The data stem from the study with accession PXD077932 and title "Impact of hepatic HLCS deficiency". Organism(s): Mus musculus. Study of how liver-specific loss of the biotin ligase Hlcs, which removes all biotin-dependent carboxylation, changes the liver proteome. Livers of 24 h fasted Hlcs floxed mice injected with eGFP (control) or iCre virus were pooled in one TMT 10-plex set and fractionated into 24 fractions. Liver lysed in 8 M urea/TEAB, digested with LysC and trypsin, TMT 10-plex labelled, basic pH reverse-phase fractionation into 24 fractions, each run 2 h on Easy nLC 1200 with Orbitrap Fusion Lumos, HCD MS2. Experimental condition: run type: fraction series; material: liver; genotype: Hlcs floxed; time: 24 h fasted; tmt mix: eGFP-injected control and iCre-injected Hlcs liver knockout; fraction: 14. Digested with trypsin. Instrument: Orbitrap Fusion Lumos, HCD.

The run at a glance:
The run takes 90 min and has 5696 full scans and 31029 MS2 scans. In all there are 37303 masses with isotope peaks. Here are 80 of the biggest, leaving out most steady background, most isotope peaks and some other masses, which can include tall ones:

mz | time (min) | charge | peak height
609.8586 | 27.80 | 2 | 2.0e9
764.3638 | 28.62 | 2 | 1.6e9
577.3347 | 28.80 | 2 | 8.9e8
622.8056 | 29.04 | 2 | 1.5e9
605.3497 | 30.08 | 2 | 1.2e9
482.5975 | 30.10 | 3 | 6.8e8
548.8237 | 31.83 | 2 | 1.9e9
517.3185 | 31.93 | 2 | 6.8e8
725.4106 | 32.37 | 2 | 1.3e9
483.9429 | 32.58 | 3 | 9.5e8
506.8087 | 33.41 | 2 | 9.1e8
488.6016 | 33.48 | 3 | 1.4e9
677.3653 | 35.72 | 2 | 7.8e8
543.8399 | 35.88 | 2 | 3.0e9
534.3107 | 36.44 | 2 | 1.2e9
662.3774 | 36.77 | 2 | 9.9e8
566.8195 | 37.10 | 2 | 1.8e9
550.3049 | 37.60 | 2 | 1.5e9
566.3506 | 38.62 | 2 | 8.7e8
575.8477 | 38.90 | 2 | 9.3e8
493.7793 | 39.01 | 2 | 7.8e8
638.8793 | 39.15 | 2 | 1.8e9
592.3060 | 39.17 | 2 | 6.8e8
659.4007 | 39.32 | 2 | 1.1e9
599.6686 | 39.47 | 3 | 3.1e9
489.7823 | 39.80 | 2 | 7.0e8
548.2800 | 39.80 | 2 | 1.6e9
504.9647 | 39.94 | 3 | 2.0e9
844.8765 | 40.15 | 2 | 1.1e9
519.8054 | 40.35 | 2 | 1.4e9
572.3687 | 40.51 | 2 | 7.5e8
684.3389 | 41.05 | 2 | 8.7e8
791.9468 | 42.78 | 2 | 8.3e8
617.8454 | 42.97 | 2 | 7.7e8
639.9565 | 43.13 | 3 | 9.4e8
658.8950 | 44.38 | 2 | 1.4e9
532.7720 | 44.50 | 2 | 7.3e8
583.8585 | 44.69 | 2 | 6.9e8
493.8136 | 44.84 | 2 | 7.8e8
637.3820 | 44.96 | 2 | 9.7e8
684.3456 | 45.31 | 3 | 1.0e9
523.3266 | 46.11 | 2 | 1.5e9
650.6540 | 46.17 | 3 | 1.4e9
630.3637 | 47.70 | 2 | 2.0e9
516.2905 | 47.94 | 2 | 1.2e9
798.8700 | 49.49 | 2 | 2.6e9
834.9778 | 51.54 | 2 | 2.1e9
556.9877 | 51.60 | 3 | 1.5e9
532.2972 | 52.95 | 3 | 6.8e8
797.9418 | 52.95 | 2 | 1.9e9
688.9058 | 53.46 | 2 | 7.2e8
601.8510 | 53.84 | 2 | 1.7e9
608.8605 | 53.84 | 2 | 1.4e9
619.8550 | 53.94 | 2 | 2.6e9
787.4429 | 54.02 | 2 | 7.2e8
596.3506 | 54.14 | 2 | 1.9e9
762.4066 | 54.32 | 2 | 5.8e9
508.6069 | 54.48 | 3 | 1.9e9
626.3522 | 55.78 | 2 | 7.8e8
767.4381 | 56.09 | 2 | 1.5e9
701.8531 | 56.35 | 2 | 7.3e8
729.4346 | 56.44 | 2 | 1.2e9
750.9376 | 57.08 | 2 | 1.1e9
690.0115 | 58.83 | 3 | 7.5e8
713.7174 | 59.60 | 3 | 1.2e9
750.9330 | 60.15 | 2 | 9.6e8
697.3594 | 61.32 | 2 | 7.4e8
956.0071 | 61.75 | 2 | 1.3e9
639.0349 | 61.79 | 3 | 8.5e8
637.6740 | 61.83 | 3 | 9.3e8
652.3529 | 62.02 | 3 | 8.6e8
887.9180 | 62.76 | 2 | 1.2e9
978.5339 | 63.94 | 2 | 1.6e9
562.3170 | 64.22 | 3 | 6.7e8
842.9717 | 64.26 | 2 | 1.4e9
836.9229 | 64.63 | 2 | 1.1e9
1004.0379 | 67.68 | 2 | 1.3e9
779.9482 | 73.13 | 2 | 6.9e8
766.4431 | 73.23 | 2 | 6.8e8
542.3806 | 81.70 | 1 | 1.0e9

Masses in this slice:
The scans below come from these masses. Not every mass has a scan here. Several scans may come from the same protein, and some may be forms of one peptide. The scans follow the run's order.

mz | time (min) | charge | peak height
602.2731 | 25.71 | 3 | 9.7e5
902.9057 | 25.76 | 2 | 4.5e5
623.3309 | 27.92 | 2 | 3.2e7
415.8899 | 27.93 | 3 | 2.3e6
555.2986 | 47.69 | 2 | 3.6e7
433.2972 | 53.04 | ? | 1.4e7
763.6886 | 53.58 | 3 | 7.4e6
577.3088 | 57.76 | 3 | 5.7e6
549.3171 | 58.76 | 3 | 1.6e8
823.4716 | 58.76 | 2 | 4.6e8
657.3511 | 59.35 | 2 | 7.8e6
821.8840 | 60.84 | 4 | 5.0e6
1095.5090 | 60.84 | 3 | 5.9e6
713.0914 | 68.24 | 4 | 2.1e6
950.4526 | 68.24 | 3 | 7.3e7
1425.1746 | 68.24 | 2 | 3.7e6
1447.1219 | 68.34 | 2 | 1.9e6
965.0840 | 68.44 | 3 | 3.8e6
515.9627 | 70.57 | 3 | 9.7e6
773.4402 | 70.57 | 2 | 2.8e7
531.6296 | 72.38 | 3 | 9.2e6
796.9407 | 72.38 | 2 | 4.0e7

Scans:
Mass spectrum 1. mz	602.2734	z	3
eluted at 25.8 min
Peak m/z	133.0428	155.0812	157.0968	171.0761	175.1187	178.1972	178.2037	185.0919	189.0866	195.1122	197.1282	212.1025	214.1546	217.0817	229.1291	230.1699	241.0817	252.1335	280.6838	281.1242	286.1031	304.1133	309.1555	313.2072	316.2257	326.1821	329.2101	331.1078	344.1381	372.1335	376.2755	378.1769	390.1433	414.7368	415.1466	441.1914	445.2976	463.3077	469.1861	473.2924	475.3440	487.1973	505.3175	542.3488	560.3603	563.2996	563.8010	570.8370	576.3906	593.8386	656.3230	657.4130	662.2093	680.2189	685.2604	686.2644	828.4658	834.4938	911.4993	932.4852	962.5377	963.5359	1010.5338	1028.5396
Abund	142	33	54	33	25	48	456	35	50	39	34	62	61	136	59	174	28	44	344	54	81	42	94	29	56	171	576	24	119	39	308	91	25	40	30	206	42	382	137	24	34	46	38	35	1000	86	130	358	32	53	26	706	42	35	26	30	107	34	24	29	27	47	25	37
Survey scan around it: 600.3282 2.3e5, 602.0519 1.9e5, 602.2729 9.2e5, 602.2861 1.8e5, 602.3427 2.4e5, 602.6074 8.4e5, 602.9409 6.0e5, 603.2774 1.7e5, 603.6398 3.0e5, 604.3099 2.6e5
Peak annotations: y1 +K[TMT6plex] (376.2755) | y2 +S (463.3077) | y3 +P (560.3603) | y3^2 (280.6838) | y4 +P (657.4130) | y4^2 (329.2101) | y8 (1028.5396) | y9^2 +P (563.2996) | b2 +TD (217.0817) | b3 +S (304.1133) | b6 +EC[Carbamidomethyl]S (680.2189) | y2-H2O (445.2976) | y3-H2O (542.3488) | y8-H2O (1010.5338) | b3-H2O (286.1031) | b4-H2O (415.1466) | b6-H2O (662.2093) | a2 (189.0866) | PG internal (155.0812) | SP-CO internal (157.0968) | SP internal (185.0919) | PP internal (195.1122) | PGG internal (212.1025) | PPG internal (252.1335) | PPGG internal (309.1555) | PGGC[Carbamidomethyl] internal (372.1335) | PPGGC[Carbamidomethyl] internal (469.1861) | imm C(cam) (133.0428) | cleaved tag (230.1699)
Top hit: TDSEC[Carbamidomethyl]SPPGGC[Carbamidomethyl]PPSK[TMT6plex]
Chance of being right: 99%
Competing matches: -
From: Chloride channel CLIC-like protein 1 (Clcc1, Q99LI2)

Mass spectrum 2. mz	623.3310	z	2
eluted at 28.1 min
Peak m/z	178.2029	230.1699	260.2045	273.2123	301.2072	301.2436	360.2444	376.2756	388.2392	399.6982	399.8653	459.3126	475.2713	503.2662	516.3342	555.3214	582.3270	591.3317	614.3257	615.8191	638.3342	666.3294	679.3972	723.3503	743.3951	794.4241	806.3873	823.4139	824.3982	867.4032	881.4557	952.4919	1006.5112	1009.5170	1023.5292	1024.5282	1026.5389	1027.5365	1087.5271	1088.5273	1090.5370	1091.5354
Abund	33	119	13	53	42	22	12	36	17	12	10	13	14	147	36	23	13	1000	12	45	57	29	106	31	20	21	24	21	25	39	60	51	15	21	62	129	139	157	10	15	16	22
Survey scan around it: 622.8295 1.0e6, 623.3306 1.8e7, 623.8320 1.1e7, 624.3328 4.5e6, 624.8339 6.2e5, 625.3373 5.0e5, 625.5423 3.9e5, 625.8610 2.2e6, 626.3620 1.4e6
Peak annotations: y1 +K[TMT6plex] (376.2756) | y4 +YGM[Oxidation] (743.3951) | b1 +[TMT6plex]-A (301.2072) | b2 +S (388.2392) | b3 +D (503.2662) | b4 +Y (666.3294) | b5 +G (723.3503) | y2-CH4SO (459.3126) | y3-CH4SO (516.3342) | y4-CH4SO (679.3972) | y5-CH4SO (794.4241) | y6-CH4SO (881.4557) | b6-CH4SO (806.3873) | a1 (273.2123) | a2 (360.2444) | a3 (475.2713) | a4 (638.3342) | p-CH4SO^2 (591.3317) | p-H2O^2 (614.3257) | cleaved tag (230.1699)
Top hit: [TMT6plex]-ASDYGM[Oxidation]K[TMT6plex]
Chance of being right: 99%
Competing matches: -
From: Malectin (Mlec, Q6ZQI3)

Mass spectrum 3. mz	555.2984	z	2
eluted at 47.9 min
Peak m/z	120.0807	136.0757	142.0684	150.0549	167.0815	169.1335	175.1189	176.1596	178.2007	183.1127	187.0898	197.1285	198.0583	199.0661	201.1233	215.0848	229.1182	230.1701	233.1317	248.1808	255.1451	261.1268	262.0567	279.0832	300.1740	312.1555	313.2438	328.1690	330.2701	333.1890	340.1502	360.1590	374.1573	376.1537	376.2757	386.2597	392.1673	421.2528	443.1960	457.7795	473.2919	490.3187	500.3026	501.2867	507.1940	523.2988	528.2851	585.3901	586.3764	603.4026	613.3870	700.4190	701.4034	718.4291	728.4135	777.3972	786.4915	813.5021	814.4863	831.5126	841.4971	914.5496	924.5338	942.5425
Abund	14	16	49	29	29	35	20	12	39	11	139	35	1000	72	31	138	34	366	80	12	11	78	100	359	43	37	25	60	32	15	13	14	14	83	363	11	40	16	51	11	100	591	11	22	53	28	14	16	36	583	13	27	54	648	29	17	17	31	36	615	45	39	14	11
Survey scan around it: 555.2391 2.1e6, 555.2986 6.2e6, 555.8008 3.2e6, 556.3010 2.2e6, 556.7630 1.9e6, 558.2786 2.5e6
Peak annotations: y1 +K[TMT6plex] (376.2757) | y2 +N (490.3187) | y3 +L (603.4026) | y4 +D (718.4291) | y5 +L (831.5126) | b2 +MM[Oxidation] (279.0832) | b3 +L (392.1673) | b4 +D (507.1940) | y2-NH3 (473.2919) | y3-H2O (585.3901) | y3-NH3 (586.3764) | y4-H2O (700.4190) | y4-NH3 (701.4034) | y5-H2O (813.5021) | y5-NH3 (814.4863) | y6-CH4SO (914.5496) | b2-CH4SO (215.0848) | b3-CH4SO (328.1690) | b3-H2O (374.1573) | b4-CH4SO (443.1960) | p-CH4SO^2 (523.2988) | LD-CO internal (201.1233) | LD internal (229.1182) | M[Oxidation]L-CO internal (233.1317) | M[Oxidation]L internal (261.1268) | M[Oxidation]LD internal (376.1537) | cleaved tag (230.1701)
Top hit: MM[Oxidation]LDLNK[TMT6plex]
Chance of being right: 65%
Competing matches: M[Oxidation]MLDLNK[TMT6plex], probability 35%
Localization is not certain.
From: Trifunctional enzyme subunit beta, mitochondrial (Hadhb, Q99JY0)

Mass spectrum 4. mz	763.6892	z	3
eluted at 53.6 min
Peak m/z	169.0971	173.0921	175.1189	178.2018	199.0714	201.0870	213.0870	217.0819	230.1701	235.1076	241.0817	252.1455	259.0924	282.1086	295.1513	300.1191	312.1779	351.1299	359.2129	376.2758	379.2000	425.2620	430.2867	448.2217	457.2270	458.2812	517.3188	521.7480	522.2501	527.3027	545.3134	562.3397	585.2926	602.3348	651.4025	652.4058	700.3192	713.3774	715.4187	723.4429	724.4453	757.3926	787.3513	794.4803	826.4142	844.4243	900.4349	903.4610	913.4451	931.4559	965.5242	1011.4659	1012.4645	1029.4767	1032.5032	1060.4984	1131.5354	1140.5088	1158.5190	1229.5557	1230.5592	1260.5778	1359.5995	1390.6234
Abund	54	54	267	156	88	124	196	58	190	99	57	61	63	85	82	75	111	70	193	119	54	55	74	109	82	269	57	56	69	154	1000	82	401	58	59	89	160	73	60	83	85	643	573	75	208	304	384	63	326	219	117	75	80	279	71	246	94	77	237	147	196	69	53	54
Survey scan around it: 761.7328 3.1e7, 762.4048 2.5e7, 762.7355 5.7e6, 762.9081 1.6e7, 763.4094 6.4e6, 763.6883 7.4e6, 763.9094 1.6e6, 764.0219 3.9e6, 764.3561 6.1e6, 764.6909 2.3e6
Peak annotations: y1 +R (175.1189) | y2 +H (312.1779) | y3 +L (425.2620) | y4 +C[Carbamidomethyl] (585.2926) | y5 +D (700.3192) | y6 +S (787.3513) | y7 +L (900.4349) | y8 +E (1029.4767) | y9 +E (1158.5190) | y10 +A (1229.5557) | b1 +[TMT6plex]-E (359.2129) | b2 +V (458.2812) | b3 +S (545.3134) | b5 +PD (757.3926) | b6 +S (844.4243) | b7 +S (931.4559) | b8 +E (1060.4984) | b9 +A (1131.5354) | b10 +E (1260.5778) | y2-NH3 (295.1513) | y8-H2O (1011.4659) | y9-H2O (1140.5088) | b3-H2O (527.3027) | b6-H2O (826.4142) | b7-H2O (913.4451) | a2 (430.2867) | a3 (517.3188) | a7 (903.4610) | a8 (1032.5032) | EA-CO internal (173.0921) | SE-H2O internal (199.0714) | EA internal (201.0870) | PD internal (213.0870) | SE internal (217.0819) | EE-H2O internal (241.0817) | EE internal (259.0924) | SPD-H2O internal (282.1086) | SPD internal (300.1191) | cleaved tag (230.1701) | y8-H2O M+1 (1012.4645) | y10 M+1 (1230.5592)
Top hit: [TMT6plex]-EVSPDSSEAEELSDC[Carbamidomethyl]LHR
Chance of being right: 99%
Competing matches: -
From: Chloride channel CLIC-like protein 1 (Clcc1, Q99LI2)

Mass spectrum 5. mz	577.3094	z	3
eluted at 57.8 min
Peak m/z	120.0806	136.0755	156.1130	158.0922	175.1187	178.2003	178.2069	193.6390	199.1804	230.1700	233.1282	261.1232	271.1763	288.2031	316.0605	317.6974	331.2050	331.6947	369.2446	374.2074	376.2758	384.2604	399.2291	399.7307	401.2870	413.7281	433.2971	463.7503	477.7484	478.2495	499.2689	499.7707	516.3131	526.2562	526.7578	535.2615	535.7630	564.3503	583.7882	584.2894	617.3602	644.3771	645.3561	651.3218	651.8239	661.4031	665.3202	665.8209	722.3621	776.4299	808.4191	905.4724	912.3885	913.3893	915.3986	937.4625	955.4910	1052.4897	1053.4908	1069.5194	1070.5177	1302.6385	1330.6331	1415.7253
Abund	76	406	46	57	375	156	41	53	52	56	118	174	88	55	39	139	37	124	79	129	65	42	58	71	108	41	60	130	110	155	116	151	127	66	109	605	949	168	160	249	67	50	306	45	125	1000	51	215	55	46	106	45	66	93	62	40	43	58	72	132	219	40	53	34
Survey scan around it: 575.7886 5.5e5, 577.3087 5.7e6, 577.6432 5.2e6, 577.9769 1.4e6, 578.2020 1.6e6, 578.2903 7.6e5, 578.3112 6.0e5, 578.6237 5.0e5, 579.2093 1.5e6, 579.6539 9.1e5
Peak annotations: y1 +R (175.1187) | y2 +I (288.2031) | y3 +L (401.2870) | y4 +Y (564.3503) | y5 +P (661.4031) | y5^2 (331.2050) | y6 +D (776.4299) | y7 +E (905.4724) | b1^2 +[TMT6plex]-R (193.6390) | b3^2 +FE (331.6947) | b5^2 +YE (477.7484) | b6 +D (1069.5194) | b6^2 (535.2615) | b7^2 +P (583.7882) | b8^2 +Y (665.3202) | y1-NH3 (158.0922) | y2-NH3 (271.1763) | y3-NH3 (384.2604) | b2-NH3 (516.3131) | b3-H2O (644.3771) | b3-NH3 (645.3561) | b4-NH3 (808.4191) | b5-NH3 (937.4625) | b6-NH3 (1052.4897) | b6-H2O^2 (526.2562) | PY-CO internal (233.1282) | PY internal (261.1232) | PYL internal (374.2074) | imm F (120.0806) | imm Y (136.0755) | cleaved tag (230.1700) | b6-NH3 M+1 (1053.4908)
Top hit: [TMT6plex]-RFEYEDPYLIR
Chance of being right: 99%
Competing matches: -
From: Cytochrome P450 2D10 (Cyp2d10, P24456) (or a close relative)

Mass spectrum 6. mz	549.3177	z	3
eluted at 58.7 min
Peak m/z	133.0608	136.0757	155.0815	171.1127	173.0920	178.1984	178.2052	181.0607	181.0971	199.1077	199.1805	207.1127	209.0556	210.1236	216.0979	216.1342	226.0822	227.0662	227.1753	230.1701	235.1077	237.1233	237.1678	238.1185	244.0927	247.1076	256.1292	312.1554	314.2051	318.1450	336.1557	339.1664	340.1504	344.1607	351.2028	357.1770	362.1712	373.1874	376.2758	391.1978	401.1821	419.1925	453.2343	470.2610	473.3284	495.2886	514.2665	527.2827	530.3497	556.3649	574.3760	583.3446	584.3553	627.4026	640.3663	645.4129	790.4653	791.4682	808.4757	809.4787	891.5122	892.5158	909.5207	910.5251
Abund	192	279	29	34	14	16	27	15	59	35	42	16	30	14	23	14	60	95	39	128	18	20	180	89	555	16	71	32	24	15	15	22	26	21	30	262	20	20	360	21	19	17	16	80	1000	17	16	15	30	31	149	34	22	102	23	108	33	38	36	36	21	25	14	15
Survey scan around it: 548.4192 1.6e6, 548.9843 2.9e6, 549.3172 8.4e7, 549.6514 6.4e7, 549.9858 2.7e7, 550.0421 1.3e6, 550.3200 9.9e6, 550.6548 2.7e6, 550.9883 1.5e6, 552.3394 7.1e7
Peak annotations: y1 +K[TMT6plex] (376.2758) | y2 +P (473.3284) | y2^2 (237.1678) | y3 +T (574.3760) | y4 +A (645.4129) | y5 +Y (808.4757) | y6 +T (909.5207) | b2 +DQ (244.0927) | b3 +L (357.1770) | b4 +L (470.2610) | b5 +L (583.3446) | b6 +G (640.3663) | y3-H2O (556.3649) | y4-H2O (627.4026) | y4-H2O^2 (314.2051) | y5-H2O (790.4653) | y6-H2O (891.5122) | b2-H2O (226.0822) | b2-NH3 (227.0662) | b3-H2O (339.1664) | b3-NH3 (340.1504) | b4-NH3 (453.2343) | a2 (216.0979) | GP internal (155.0815) | LG internal (171.1127) | AT internal (173.0920) | PT-H2O internal (181.0971) | PT internal (199.1077) | LL-CO internal (199.1805) | YA-CO internal (207.1127) | LL internal (227.1753) | YA internal (235.1077) | GPT-H2O internal (238.1185) | GPT internal (256.1292) | TYA-H2O internal (318.1450) | TYA internal (336.1557) | PTY-H2O internal (344.1607) | PTY internal (362.1712) | GPTY internal (419.1925) | imm Y (136.0757) | cleaved tag (230.1701) | y5 M+1 (809.4787) | y6 M+1 (910.5251)
Top hit: DQLLLGPTYATPK[TMT6plex]
Chance of being right: 99%
Competing matches: -
From: Trifunctional enzyme subunit beta, mitochondrial (Hadhb, Q99JY0)

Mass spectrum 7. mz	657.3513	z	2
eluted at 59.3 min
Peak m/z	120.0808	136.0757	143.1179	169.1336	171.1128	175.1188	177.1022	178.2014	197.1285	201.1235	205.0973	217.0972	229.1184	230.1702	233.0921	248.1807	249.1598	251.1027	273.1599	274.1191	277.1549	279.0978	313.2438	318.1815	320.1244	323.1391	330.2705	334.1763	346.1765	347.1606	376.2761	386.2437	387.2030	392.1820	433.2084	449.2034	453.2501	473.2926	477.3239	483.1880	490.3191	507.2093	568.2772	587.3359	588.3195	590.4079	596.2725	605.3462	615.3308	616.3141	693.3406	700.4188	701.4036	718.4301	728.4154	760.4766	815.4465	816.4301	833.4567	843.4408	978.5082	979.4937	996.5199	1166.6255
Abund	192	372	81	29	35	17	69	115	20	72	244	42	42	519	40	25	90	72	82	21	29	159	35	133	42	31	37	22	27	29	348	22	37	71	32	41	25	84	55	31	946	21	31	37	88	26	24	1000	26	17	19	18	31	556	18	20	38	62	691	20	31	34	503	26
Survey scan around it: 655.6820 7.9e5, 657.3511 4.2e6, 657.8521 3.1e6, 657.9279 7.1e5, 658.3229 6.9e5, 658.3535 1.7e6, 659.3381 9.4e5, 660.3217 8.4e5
Peak annotations: y1 +K[TMT6plex] (376.2761) | y2 +N (490.3191) | y3 +D (605.3462) | y4 +I (718.4301) | y5 +D (833.4567) | y6 +Y (996.5199) | y8 +GI (1166.6255) | b2 +FG (205.0973) | b3 +I (318.1815) | b5 +YD (596.2725) | y2-NH3 (473.2926) | y3-H2O (587.3359) | y3-NH3 (588.3195) | y4-H2O (700.4188) | y4-NH3 (701.4036) | y5-H2O (815.4465) | y5-NH3 (816.4301) | y6-H2O (978.5082) | y6-NH3 (979.4937) | a2 (177.1022) | a5 (568.2772) | GI-CO internal (143.1179) | GI internal (171.1128) | DI-CO internal (201.1235) | DI internal (229.1184) | IY-CO internal (249.1598) | YD-CO internal (251.1027) | IY internal (277.1549) | YD internal (279.0978) | GIY internal (334.1763) | IYD internal (392.1820) | GIYD internal (449.2034) | YDID internal (507.2093) | imm F (120.0808) | imm Y (136.0757) | cleaved tag (230.1702)
Top hit: FGIYDIDNK[TMT6plex]
Chance of being right: 99%
Competing matches: -
From: Copine-3 (Cpne3, Q8BT60) (or a close relative)

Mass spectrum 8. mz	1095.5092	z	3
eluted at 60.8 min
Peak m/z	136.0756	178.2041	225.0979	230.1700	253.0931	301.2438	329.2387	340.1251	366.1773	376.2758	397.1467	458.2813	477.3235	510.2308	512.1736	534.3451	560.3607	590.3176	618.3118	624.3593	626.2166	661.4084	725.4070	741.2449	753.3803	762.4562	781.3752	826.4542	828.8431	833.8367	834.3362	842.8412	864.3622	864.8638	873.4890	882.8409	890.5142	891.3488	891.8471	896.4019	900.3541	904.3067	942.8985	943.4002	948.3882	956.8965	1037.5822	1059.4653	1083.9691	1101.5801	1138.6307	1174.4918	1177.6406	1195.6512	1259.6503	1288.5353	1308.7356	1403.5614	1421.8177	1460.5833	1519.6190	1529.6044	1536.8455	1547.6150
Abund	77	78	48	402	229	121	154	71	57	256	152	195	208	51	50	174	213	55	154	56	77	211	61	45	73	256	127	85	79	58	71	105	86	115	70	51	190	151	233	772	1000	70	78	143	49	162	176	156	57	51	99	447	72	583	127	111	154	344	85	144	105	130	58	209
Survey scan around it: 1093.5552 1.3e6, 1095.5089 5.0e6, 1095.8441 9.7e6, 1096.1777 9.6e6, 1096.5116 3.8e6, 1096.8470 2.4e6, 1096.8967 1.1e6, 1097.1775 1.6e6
Peak annotations: y1 +K[TMT6plex] (376.2758) | y2 +T (477.3235) | y3 +M[Oxidation] (624.3593) | y4 +T (725.4070) | y5 +T (826.4542) | y7 +FQ (1101.5801) | y9 +GT (1259.6503) | b1 +[TMT6plex]-V (329.2387) | b2 +E (458.2813) | b3 +C[Carbamidomethyl] (618.3118) | b4 +Y (781.3752) | b5 +D (896.4019) | b6 +Y (1059.4653) | b7 +D (1174.4918) | b8 +N (1288.5353) | b9 +D (1403.5614) | b10 +G (1460.5833) | b11 +S (1547.6150) | b12^2 +H (842.8412) | b13^2 +D (900.3541) | b14^2 +L (956.8965) | y3-CH4SO (560.3607) | y4-CH4SO (661.4084) | y5-CH4SO (762.4562) | y6-CH4SO (890.5142) | y7-CH4SO (1037.5822) | y8-CH4SO (1138.6307) | y9-CH4SO (1195.6512) | y10-CH4SO (1308.7356) | y11-CH4SO (1421.8177) | y12-CH4SO (1536.8455) | b11-H2O (1529.6044) | b12-H2O^2 (833.8367) | b13-H2O^2 (891.3488) | b13-NH3^2 (891.8471) | b14-NH3^2 (948.3882) | b17-NH3^2 (1083.9691) | a1 (301.2438) | a3 (590.3176) | a4 (753.3803) | a11 (1519.6190) | SH internal (225.0979) | HD internal (253.0931) | SHD internal (340.1251) | HDL internal (366.1773) | DGSH internal (397.1467) | imm Y (136.0756) | cleaved tag (230.1700) | b12-H2O^2 M+1 (834.3362)
Top hit: [TMT6plex]-VEC[Carbamidomethyl]YDYDNDGSHDLIGTFQTTM[Oxidation]TK[TMT6plex]
Chance of being right: 99%
Competing matches: -
From: Copine-3 (Cpne3, Q8BT60)

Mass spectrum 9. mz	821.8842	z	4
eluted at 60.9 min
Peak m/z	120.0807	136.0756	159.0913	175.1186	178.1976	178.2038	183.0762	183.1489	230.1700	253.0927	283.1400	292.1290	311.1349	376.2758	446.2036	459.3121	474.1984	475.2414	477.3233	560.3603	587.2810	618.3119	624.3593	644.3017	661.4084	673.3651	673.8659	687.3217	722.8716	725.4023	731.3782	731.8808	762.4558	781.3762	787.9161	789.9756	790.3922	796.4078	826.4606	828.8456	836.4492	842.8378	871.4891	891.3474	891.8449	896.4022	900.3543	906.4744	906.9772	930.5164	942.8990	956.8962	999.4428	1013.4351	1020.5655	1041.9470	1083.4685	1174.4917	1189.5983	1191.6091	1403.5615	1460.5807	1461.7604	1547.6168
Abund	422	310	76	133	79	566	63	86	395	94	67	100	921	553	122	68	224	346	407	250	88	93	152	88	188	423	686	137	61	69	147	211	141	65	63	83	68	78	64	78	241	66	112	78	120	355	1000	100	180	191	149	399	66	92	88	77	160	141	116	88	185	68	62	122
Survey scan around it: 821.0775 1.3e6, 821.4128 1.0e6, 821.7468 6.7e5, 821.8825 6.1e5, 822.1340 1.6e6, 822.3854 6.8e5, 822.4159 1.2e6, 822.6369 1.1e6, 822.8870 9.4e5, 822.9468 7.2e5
Same neutral mass as scan 8, in a different charge state and at about the same time. Shared peaks include that scan's b12^2, b13^2, b14^2, y1, y2, y3, y4 and y5.
Peak annotations: y1 +K[TMT6plex] (376.2758) | y2 +T (477.3233) | y3 +M[Oxidation] (624.3593) | y4 +T (725.4023) | y5 +T (826.4606) | b3 +[TMT6plex]-VEC[Carbamidomethyl] (618.3119) | b4 +Y (781.3762) | b5 +D (896.4022) | b7 +YD (1174.4917) | b9 +ND (1403.5615) | b10 +G (1460.5807) | b11 +S (1547.6168) | b12^2 +H (842.8378) | b13^2 +D (900.3543) | b14^2 +L (956.8962) | b15^2 +I (1013.4351) | b16^2 +G (1041.9470) | y2-H2O (459.3121) | y3-CH4SO (560.3603) | y4-CH4SO (661.4084) | y5-CH4SO (762.4558) | b13-H2O^2 (891.3474) | b13-NH3^2 (891.8449) | b17-H2O^2 (1083.4685) | HD internal (253.0927) | imm F (120.0807) | imm Y (136.0756) | cleaved tag (230.1700)
Top hit: [TMT6plex]-VEC[Carbamidomethyl]YDYDNDGSHDLIGTFQTTM[Oxidation]TK[TMT6plex]
Chance of being right: 99%
Competing matches: -
From: Copine-3 (Cpne3, Q8BT60)

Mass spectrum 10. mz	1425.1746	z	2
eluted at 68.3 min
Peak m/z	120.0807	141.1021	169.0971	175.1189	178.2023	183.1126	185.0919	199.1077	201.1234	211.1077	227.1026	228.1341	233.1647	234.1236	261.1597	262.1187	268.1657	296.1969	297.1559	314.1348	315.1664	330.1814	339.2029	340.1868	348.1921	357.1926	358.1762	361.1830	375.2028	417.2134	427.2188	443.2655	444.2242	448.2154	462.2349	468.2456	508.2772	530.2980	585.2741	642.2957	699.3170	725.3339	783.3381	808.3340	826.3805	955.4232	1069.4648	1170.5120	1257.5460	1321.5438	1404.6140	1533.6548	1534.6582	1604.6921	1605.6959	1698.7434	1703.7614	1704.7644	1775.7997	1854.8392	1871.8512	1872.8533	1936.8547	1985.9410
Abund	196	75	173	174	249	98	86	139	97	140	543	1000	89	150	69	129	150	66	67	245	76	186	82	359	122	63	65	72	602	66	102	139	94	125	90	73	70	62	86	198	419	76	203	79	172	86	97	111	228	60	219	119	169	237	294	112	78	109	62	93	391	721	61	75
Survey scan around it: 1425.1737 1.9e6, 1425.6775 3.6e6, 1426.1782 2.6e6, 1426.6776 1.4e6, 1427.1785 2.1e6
Peak annotations: y1 +R (175.1189) | y3 +AD (361.1830) | y4 +S (448.2154) | y5 +H (585.2741) | y6 +G (642.2957) | y12 (1321.5438) | b2 +LN (228.1341) | b3 +F (375.2028) | y7-CH4SO (725.3339) | y8-CH4SO (826.3805) | y9-CH4SO (955.4232) | y10-CH4SO (1069.4648) | y11-CH4SO (1170.5120) | y12-CH4SO (1257.5460) | y13-CH4SO (1404.6140) | y14-CH4SO (1533.6548) | y15-CH4SO (1604.6921) | y16-CH4SO (1703.7614) | y18-CH4SO (1871.8512) | b2-NH3 (211.1077) | b3-H2O (357.1926) | b3-NH3 (358.1762) | PAV internal (268.1657) | SPE internal (314.1348) | FLS-H2O internal (330.1814) | PAVA internal (339.2029) | PEL internal (340.1868) | FLS internal (348.1921) | LSPE internal (427.2188) | NFLS internal (462.2349) | PAVAE internal (468.2456) | PELPA internal (508.2772) | imm F (120.0807) | y14-CH4SO M+1 (1534.6582) | y15-CH4SO M+1 (1605.6959) | y16-CH4SO M+1 (1704.7644) | y18-CH4SO M+1 (1872.8533)
Top hit: LNFLSPELPAVAEFSTNETM[Oxidation]GHSADR
Chance of being right: 90%
Competing matches: -
From: Trifunctional enzyme subunit beta, mitochondrial (Hadhb, Q99JY0)

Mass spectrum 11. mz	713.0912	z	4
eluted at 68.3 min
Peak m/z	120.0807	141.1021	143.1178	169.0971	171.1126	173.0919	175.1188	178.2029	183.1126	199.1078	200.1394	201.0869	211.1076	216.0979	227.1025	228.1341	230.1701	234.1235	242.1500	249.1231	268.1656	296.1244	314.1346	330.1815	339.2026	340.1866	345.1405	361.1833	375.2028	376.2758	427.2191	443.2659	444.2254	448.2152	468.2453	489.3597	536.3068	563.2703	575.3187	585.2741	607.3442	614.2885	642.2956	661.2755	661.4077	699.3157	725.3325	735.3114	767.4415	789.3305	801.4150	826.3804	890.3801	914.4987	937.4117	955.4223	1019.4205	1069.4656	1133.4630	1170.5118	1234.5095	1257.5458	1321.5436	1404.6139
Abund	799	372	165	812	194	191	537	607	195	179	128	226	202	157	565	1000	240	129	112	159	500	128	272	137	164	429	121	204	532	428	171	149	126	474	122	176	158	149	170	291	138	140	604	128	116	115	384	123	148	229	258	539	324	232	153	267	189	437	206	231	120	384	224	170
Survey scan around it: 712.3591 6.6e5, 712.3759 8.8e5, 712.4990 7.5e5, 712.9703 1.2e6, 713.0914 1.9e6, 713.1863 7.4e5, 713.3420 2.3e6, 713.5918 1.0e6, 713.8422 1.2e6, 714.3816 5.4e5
The same neutral mass as scan 10, at another charge and at about the same time. Recurring here: that scan's b2, b3, y1, y3, y4, y5, y6 and y12.
Peak annotations: y1 +R (175.1188) | y3 +AD (361.1833) | y4 +S (448.2152) | y5 +H (585.2741) | y6 +G (642.2956) | y7 +M[Oxidation] (789.3305) | y8 +T (890.3801) | y9 +E (1019.4205) | y10 +N (1133.4630) | y11 +T (1234.5095) | y12 +S (1321.5436) | y12^2 (661.2755) | b2 +LN (228.1341) | b3 +F (375.2028) | b5 +LS (575.3187) | b7 +PE (801.4150) | b8 +L (914.4987) | y4-NH3^2 (216.0979) | y7-CH4SO (725.3325) | y8-CH4SO (826.3804) | y9-CH4SO (955.4223) | y10-CH4SO (1069.4656) | y11-CH4SO (1170.5118) | y12-CH4SO (1257.5458) | y13-CH4SO (1404.6139) | b2-NH3 (211.1076) | a2 (200.1394) | AVA internal (242.1500) | PAV internal (268.1656) | SPE-H2O internal (296.1244) | SPE internal (314.1346) | PAVA internal (339.2026) | PEL internal (340.1866) | TNE internal (345.1405) | LSPE internal (427.2191) | PAVAE internal (468.2453) | PELPAV internal (607.3442) | imm F (120.0807)
Top hit: LNFLSPELPAVAEFSTNETM[Oxidation]GHSADR
Chance of being right: 99%
Competing matches: -
From: Trifunctional enzyme subunit beta, mitochondrial (Hadhb, Q99JY0)

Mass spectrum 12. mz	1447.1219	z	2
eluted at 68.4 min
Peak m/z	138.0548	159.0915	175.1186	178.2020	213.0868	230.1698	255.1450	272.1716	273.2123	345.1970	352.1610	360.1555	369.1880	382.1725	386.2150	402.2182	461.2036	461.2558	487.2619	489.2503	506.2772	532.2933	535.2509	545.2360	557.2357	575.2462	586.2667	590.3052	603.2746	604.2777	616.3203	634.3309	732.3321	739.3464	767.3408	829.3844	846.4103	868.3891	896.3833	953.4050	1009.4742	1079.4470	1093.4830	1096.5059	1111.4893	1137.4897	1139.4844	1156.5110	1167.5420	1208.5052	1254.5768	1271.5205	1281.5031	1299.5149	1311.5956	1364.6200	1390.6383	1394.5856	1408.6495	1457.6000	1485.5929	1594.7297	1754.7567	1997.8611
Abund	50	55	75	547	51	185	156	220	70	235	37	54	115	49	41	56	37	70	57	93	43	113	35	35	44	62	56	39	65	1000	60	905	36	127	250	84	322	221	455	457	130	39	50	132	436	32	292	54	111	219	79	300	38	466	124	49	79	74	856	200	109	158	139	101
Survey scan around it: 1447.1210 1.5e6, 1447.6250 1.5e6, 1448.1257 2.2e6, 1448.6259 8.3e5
Peak annotations: y1 +R (175.1186) | y2 +P (272.1716) | y3 +N (386.2150) | y4 +T (487.2619) | y5 +F (634.3309) | y7 +PD (846.4103) | y8 +Y (1009.4742) | y9 +S (1096.5059) | y10 +A (1167.5420) | y11 +S (1254.5768) | y12 +G (1311.5956) | y13 +P (1408.6495) | y14 +W (1594.7297) | y15 +C[Carbamidomethyl] (1754.7567) | y17 +GW (1997.8611) | b1 +[TMT6plex]-D (345.1970) | b2 +G (402.2182) | b3 +S (489.2503) | b4 +D (604.2777) | b5 +Y (767.3408) | b6 +E (896.3833) | b7 +G (953.4050) | b8 +W (1139.4844) | b9 +C[Carbamidomethyl] (1299.5149) | b10 +W (1485.5929) | y2-NH3 (255.1450) | y3-NH3 (369.1880) | y5-H2O (616.3203) | y6-NH3 (732.3321) | y7-NH3 (829.3844) | y13-H2O (1390.6383) | b4-H2O (586.2667) | b9-H2O (1281.5031) | a3 (461.2558) | a5 (739.3464) | a6 (868.3891) | a8 (1111.4893) | a9 (1271.5205) | a10 (1457.6000) | PD internal (213.0868) | PDF internal (360.1555) | PDFT internal (461.2036) | PDFTN internal (575.2462) | imm W (159.0915) | cleaved tag (230.1698)
Top hit: [TMT6plex]-DGSDYEGWC[Carbamidomethyl]WPGSASYPDFTNPR
Chance of being right: 99%
Competing matches: -
From: Neutral alpha-glucosidase AB (Ganab, Q8BHN3)

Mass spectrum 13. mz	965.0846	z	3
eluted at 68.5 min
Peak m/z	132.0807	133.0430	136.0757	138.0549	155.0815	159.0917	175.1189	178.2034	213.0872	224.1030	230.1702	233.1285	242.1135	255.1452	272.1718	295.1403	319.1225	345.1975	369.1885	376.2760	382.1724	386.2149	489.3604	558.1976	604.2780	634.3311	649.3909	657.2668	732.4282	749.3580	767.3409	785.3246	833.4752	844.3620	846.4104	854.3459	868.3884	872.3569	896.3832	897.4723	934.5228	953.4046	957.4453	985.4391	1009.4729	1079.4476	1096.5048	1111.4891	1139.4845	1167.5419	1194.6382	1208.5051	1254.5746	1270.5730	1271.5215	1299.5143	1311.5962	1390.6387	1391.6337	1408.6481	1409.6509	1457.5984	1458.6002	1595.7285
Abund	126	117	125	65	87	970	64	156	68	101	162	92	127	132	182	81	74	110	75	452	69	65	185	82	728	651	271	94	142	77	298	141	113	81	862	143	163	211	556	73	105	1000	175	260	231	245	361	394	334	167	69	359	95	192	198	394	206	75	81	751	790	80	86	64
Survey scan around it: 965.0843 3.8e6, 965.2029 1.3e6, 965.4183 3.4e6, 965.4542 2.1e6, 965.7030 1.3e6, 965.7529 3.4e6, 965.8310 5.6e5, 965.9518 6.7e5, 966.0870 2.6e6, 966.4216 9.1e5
The same neutral mass as scan 12, in a different charge state and at about the same time. The peaks in common include that scan's y5, y7, y8, y9, y10, y11, y12 and y13.
Peak annotations: y1 +R (175.1189) | y2 +P (272.1718) | y3 +N (386.2149) | y5 +FT (634.3311) | y6 +D (749.3580) | y7 +P (846.4104) | y8 +Y (1009.4729) | y9 +S (1096.5048) | y10 +A (1167.5419) | y11 +S (1254.5746) | y12 +G (1311.5962) | y13 +P (1408.6481) | b1 +[TMT6plex]-D (345.1975) | b4 +GSD (604.2780) | b5 +Y (767.3409) | b6 +E (896.3832) | b7 +G (953.4046) | b8 +W (1139.4845) | b9 +C[Carbamidomethyl] (1299.5143) | y2-NH3 (255.1452) | y3-NH3 (369.1885) | y13-H2O (1390.6387) | y13-NH3 (1391.6337) | a6 (868.3884) | a8 (1111.4891) | a9 (1271.5215) | PG internal (155.0815) | PD internal (213.0872) | PGS-H2O internal (224.1030) | PGS internal (242.1135) | imm C(cam) (133.0430) | imm Y (136.0757) | imm W (159.0917) | cleaved tag (230.1702) | y13 M+1 (1409.6509)
Top hit: [TMT6plex]-DGSDYEGWC[Carbamidomethyl]WPGSASYPDFTNPR
Chance of being right: 99%
Competing matches: -
From: Neutral alpha-glucosidase AB (Ganab, Q8BHN3)

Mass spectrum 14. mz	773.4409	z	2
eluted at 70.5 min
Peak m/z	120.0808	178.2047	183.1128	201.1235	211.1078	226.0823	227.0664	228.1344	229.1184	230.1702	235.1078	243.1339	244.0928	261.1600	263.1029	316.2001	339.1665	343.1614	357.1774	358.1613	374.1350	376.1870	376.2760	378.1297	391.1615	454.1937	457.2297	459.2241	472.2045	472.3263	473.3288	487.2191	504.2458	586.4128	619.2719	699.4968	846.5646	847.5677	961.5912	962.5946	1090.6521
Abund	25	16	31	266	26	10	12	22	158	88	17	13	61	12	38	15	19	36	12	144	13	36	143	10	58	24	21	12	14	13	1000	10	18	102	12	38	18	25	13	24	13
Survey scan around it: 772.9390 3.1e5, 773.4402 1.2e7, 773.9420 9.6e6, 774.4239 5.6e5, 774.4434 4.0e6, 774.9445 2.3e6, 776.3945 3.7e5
Peak annotations: y1 +K[TMT6plex] (376.2760) | y2 +P (473.3288) | y3 +I (586.4128) | y4 +L (699.4968) | y5 +F (846.5646) | y6 +D (961.5912) | b2 +DI (229.1184) | b3 +E (358.1613) | b4 +V (457.2297) | b2-H2O (211.1078) | a2 (201.1235) | VQ internal (228.1344) | DF-CO internal (235.1078) | IE internal (243.1339) | QD internal (244.0928) | FL internal (261.1600) | DF internal (263.1029) | EVQ-H2O internal (339.1665) | VQD internal (343.1614) | EVQ internal (357.1774) | DFL internal (376.1870) | QDF internal (391.1615) | EVQD internal (472.2045) | QDFL internal (504.2458) | imm F (120.0808) | cleaved tag (230.1702)
Top hit: DIEVQDFLIPK[TMT6plex]
Chance of being right: 99%
Competing matches: -
From: Cytochrome P450 2D10 (Cyp2d10, P24456) (or a close relative)

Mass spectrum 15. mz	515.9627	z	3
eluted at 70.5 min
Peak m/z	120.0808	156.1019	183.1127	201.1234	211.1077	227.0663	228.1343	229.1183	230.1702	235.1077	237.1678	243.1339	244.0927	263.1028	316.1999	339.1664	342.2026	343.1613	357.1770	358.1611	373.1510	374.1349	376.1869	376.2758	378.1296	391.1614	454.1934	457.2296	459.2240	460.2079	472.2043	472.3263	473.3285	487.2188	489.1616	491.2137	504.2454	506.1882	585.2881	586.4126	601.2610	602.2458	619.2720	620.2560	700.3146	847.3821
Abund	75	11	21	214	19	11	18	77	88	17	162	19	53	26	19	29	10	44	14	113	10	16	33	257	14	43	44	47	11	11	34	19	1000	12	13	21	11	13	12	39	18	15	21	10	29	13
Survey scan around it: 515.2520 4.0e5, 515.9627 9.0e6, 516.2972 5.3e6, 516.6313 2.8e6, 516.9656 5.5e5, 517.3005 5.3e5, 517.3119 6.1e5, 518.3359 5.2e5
The same neutral mass as scan 14, in a different charge state and at about the same time. The peaks in common include that scan's b2, b3, b4, y1, y2 and y3.
Peak annotations: y1 +K[TMT6plex] (376.2758) | y2 +P (473.3285) | y2^2 (237.1678) | y3 +I (586.4126) | b2 +DI (229.1183) | b3 +E (358.1611) | b4 +V (457.2296) | b5 +Q (585.2881) | b6 +D (700.3146) | b7 +F (847.3821) | b2-H2O (211.1077) | a2 (201.1234) | VQ internal (228.1343) | DF-CO internal (235.1077) | IE internal (243.1339) | QD internal (244.0927) | DF internal (263.1028) | EVQ-H2O internal (339.1664) | IEV internal (342.2026) | VQD internal (343.1613) | EVQ internal (357.1770) | DFL internal (376.1869) | QDF internal (391.1614) | EVQD internal (472.2043) | QDFL internal (504.2454) | imm F (120.0808) | cleaved tag (230.1702)
Top hit: DIEVQDFLIPK[TMT6plex]
Chance of being right: 99%
Competing matches: -
From: Cytochrome P450 2D10 (Cyp2d10, P24456) (or a close relative)

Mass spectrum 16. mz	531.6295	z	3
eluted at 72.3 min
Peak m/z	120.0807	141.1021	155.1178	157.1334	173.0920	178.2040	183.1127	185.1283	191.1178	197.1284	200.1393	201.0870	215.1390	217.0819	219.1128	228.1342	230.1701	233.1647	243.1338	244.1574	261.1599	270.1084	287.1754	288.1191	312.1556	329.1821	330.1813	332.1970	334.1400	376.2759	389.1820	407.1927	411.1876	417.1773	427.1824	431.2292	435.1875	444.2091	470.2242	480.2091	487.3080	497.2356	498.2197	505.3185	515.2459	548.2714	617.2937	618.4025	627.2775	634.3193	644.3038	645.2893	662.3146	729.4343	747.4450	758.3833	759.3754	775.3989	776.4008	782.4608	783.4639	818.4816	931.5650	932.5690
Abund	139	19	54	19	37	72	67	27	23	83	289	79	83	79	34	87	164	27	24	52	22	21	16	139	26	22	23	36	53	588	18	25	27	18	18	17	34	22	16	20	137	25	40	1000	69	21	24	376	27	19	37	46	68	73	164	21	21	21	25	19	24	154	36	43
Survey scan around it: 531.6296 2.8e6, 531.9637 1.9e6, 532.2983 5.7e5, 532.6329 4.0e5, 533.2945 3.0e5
Peak annotations: y1 +K[TMT6plex] (376.2759) | y2 +E (505.3185) | y3 +I (618.4025) | y4 +E (747.4450) | y5 +A (818.4816) | y6 +L (931.5650) | b2 +NL (228.1342) | b3 +T (329.1821) | b4 +D (444.2091) | b5 +A (515.2459) | b6 +F (662.3146) | b7 +L (775.3989) | y2-H2O (487.3080) | y2-H2O^2 (244.1574) | y4-H2O (729.4343) | b3-NH3 (312.1556) | b4-NH3 (427.1824) | b5-H2O (497.2356) | b5-NH3 (498.2197) | b6-H2O (644.3038) | b6-NH3 (645.2893) | a2 (200.1393) | a6 (634.3193) | LA-CO internal (157.1334) | AE-CO internal (173.0920) | LA internal (185.1283) | AF-CO internal (191.1178) | LT-H2O internal (197.1284) | AE internal (201.0870) | LT internal (215.1390) | TD internal (217.0819) | AF internal (219.1128) | FL-CO internal (233.1647) | EI internal (243.1338) | FL internal (261.1599) | TDA-H2O internal (270.1084) | TDA internal (288.1191) | AFL internal (332.1970) | DAF internal (334.1400) | TDAF internal (435.1875) | imm F (120.0807) | cleaved tag (230.1701)
Top hit: NLTDAFLAEIEK[TMT6plex]
Chance of being right: 99%
Competing matches: -
From: Cytochrome P450 2D10 (Cyp2d10, P24456) (or a close relative)

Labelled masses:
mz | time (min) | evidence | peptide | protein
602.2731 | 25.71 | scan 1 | TDSEC[Carbamidomethyl]SPPGGC[Carbamidomethyl]PPSK[TMT6plex] | Clcc1
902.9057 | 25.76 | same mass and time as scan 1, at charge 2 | TDSEC[Carbamidomethyl]SPPGGC[Carbamidomethyl]PPSK[TMT6plex] | Clcc1
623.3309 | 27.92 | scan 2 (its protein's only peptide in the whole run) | [TMT6plex]-ASDYGM[Oxidation]K[TMT6plex] | Mlec (rests on one peptide)
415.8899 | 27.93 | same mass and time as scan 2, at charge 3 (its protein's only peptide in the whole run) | [TMT6plex]-ASDYGM[Oxidation]K[TMT6plex] | Mlec (rests on one peptide)
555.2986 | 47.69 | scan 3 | MM[Oxidation]LDLNK[TMT6plex] (site uncertain) | Hadhb
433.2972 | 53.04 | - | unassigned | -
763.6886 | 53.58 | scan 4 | [TMT6plex]-EVSPDSSEAEELSDC[Carbamidomethyl]LHR | Clcc1
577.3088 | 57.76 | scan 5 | [TMT6plex]-RFEYEDPYLIR | Cyp2d10 (or a close relative)
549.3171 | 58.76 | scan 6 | DQLLLGPTYATPK[TMT6plex] | Hadhb
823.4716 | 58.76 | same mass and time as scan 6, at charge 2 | DQLLLGPTYATPK[TMT6plex] | Hadhb
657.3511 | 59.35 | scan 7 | FGIYDIDNK[TMT6plex] | Cpne3 (or a close relative)
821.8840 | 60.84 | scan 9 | [TMT6plex]-VEC[Carbamidomethyl]YDYDNDGSHDLIGTFQTTM[Oxidation]TK[TMT6plex] | Cpne3
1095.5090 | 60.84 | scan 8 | [TMT6plex]-VEC[Carbamidomethyl]YDYDNDGSHDLIGTFQTTM[Oxidation]TK[TMT6plex] | Cpne3
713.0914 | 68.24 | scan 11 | LNFLSPELPAVAEFSTNETM[Oxidation]GHSADR | Hadhb
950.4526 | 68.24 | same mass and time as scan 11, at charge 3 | LNFLSPELPAVAEFSTNETM[Oxidation]GHSADR | Hadhb
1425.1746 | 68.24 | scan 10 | LNFLSPELPAVAEFSTNETM[Oxidation]GHSADR | Hadhb
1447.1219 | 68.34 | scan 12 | [TMT6plex]-DGSDYEGWC[Carbamidomethyl]WPGSASYPDFTNPR | Ganab
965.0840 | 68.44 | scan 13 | [TMT6plex]-DGSDYEGWC[Carbamidomethyl]WPGSASYPDFTNPR | Ganab
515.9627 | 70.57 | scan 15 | DIEVQDFLIPK[TMT6plex] | Cyp2d10 (or a close relative)
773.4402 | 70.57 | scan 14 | DIEVQDFLIPK[TMT6plex] | Cyp2d10 (or a close relative)
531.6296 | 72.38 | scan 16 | NLTDAFLAEIEK[TMT6plex] | Cyp2d10 (or a close relative)
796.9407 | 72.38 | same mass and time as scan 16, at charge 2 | NLTDAFLAEIEK[TMT6plex] | Cyp2d10 (or a close relative)

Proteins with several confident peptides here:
- Scans 1 and 4: 2 peptides of Chloride channel CLIC-like protein 1 (Clcc1, Q99LI2). These scans cover residues 53-70 and 508-522 of its 539 residues.
- Scans 3, 6, 10 and 11: 3 peptides of Trifunctional enzyme subunit beta, mitochondrial (Hadhb, Q99JY0). These scans cover residues 183-189, 205-230 and 350-362 of its 475 residues.
- Scans 5, 14, 15 and 16: 3 peptides of Cytochrome P450 2D10 (Cyp2d10, P24456). These scans cover residues 197-207, 273-284 and 384-394 of its 504 residues. Each could also come from a close relative.
- Scans 7, 8 and 9: 2 peptides of Copine-3 (Cpne3, Q8BT60). These scans cover residues 77-85 and 212-235 of its 533 residues. 1 of the peptides could also come from a close relative.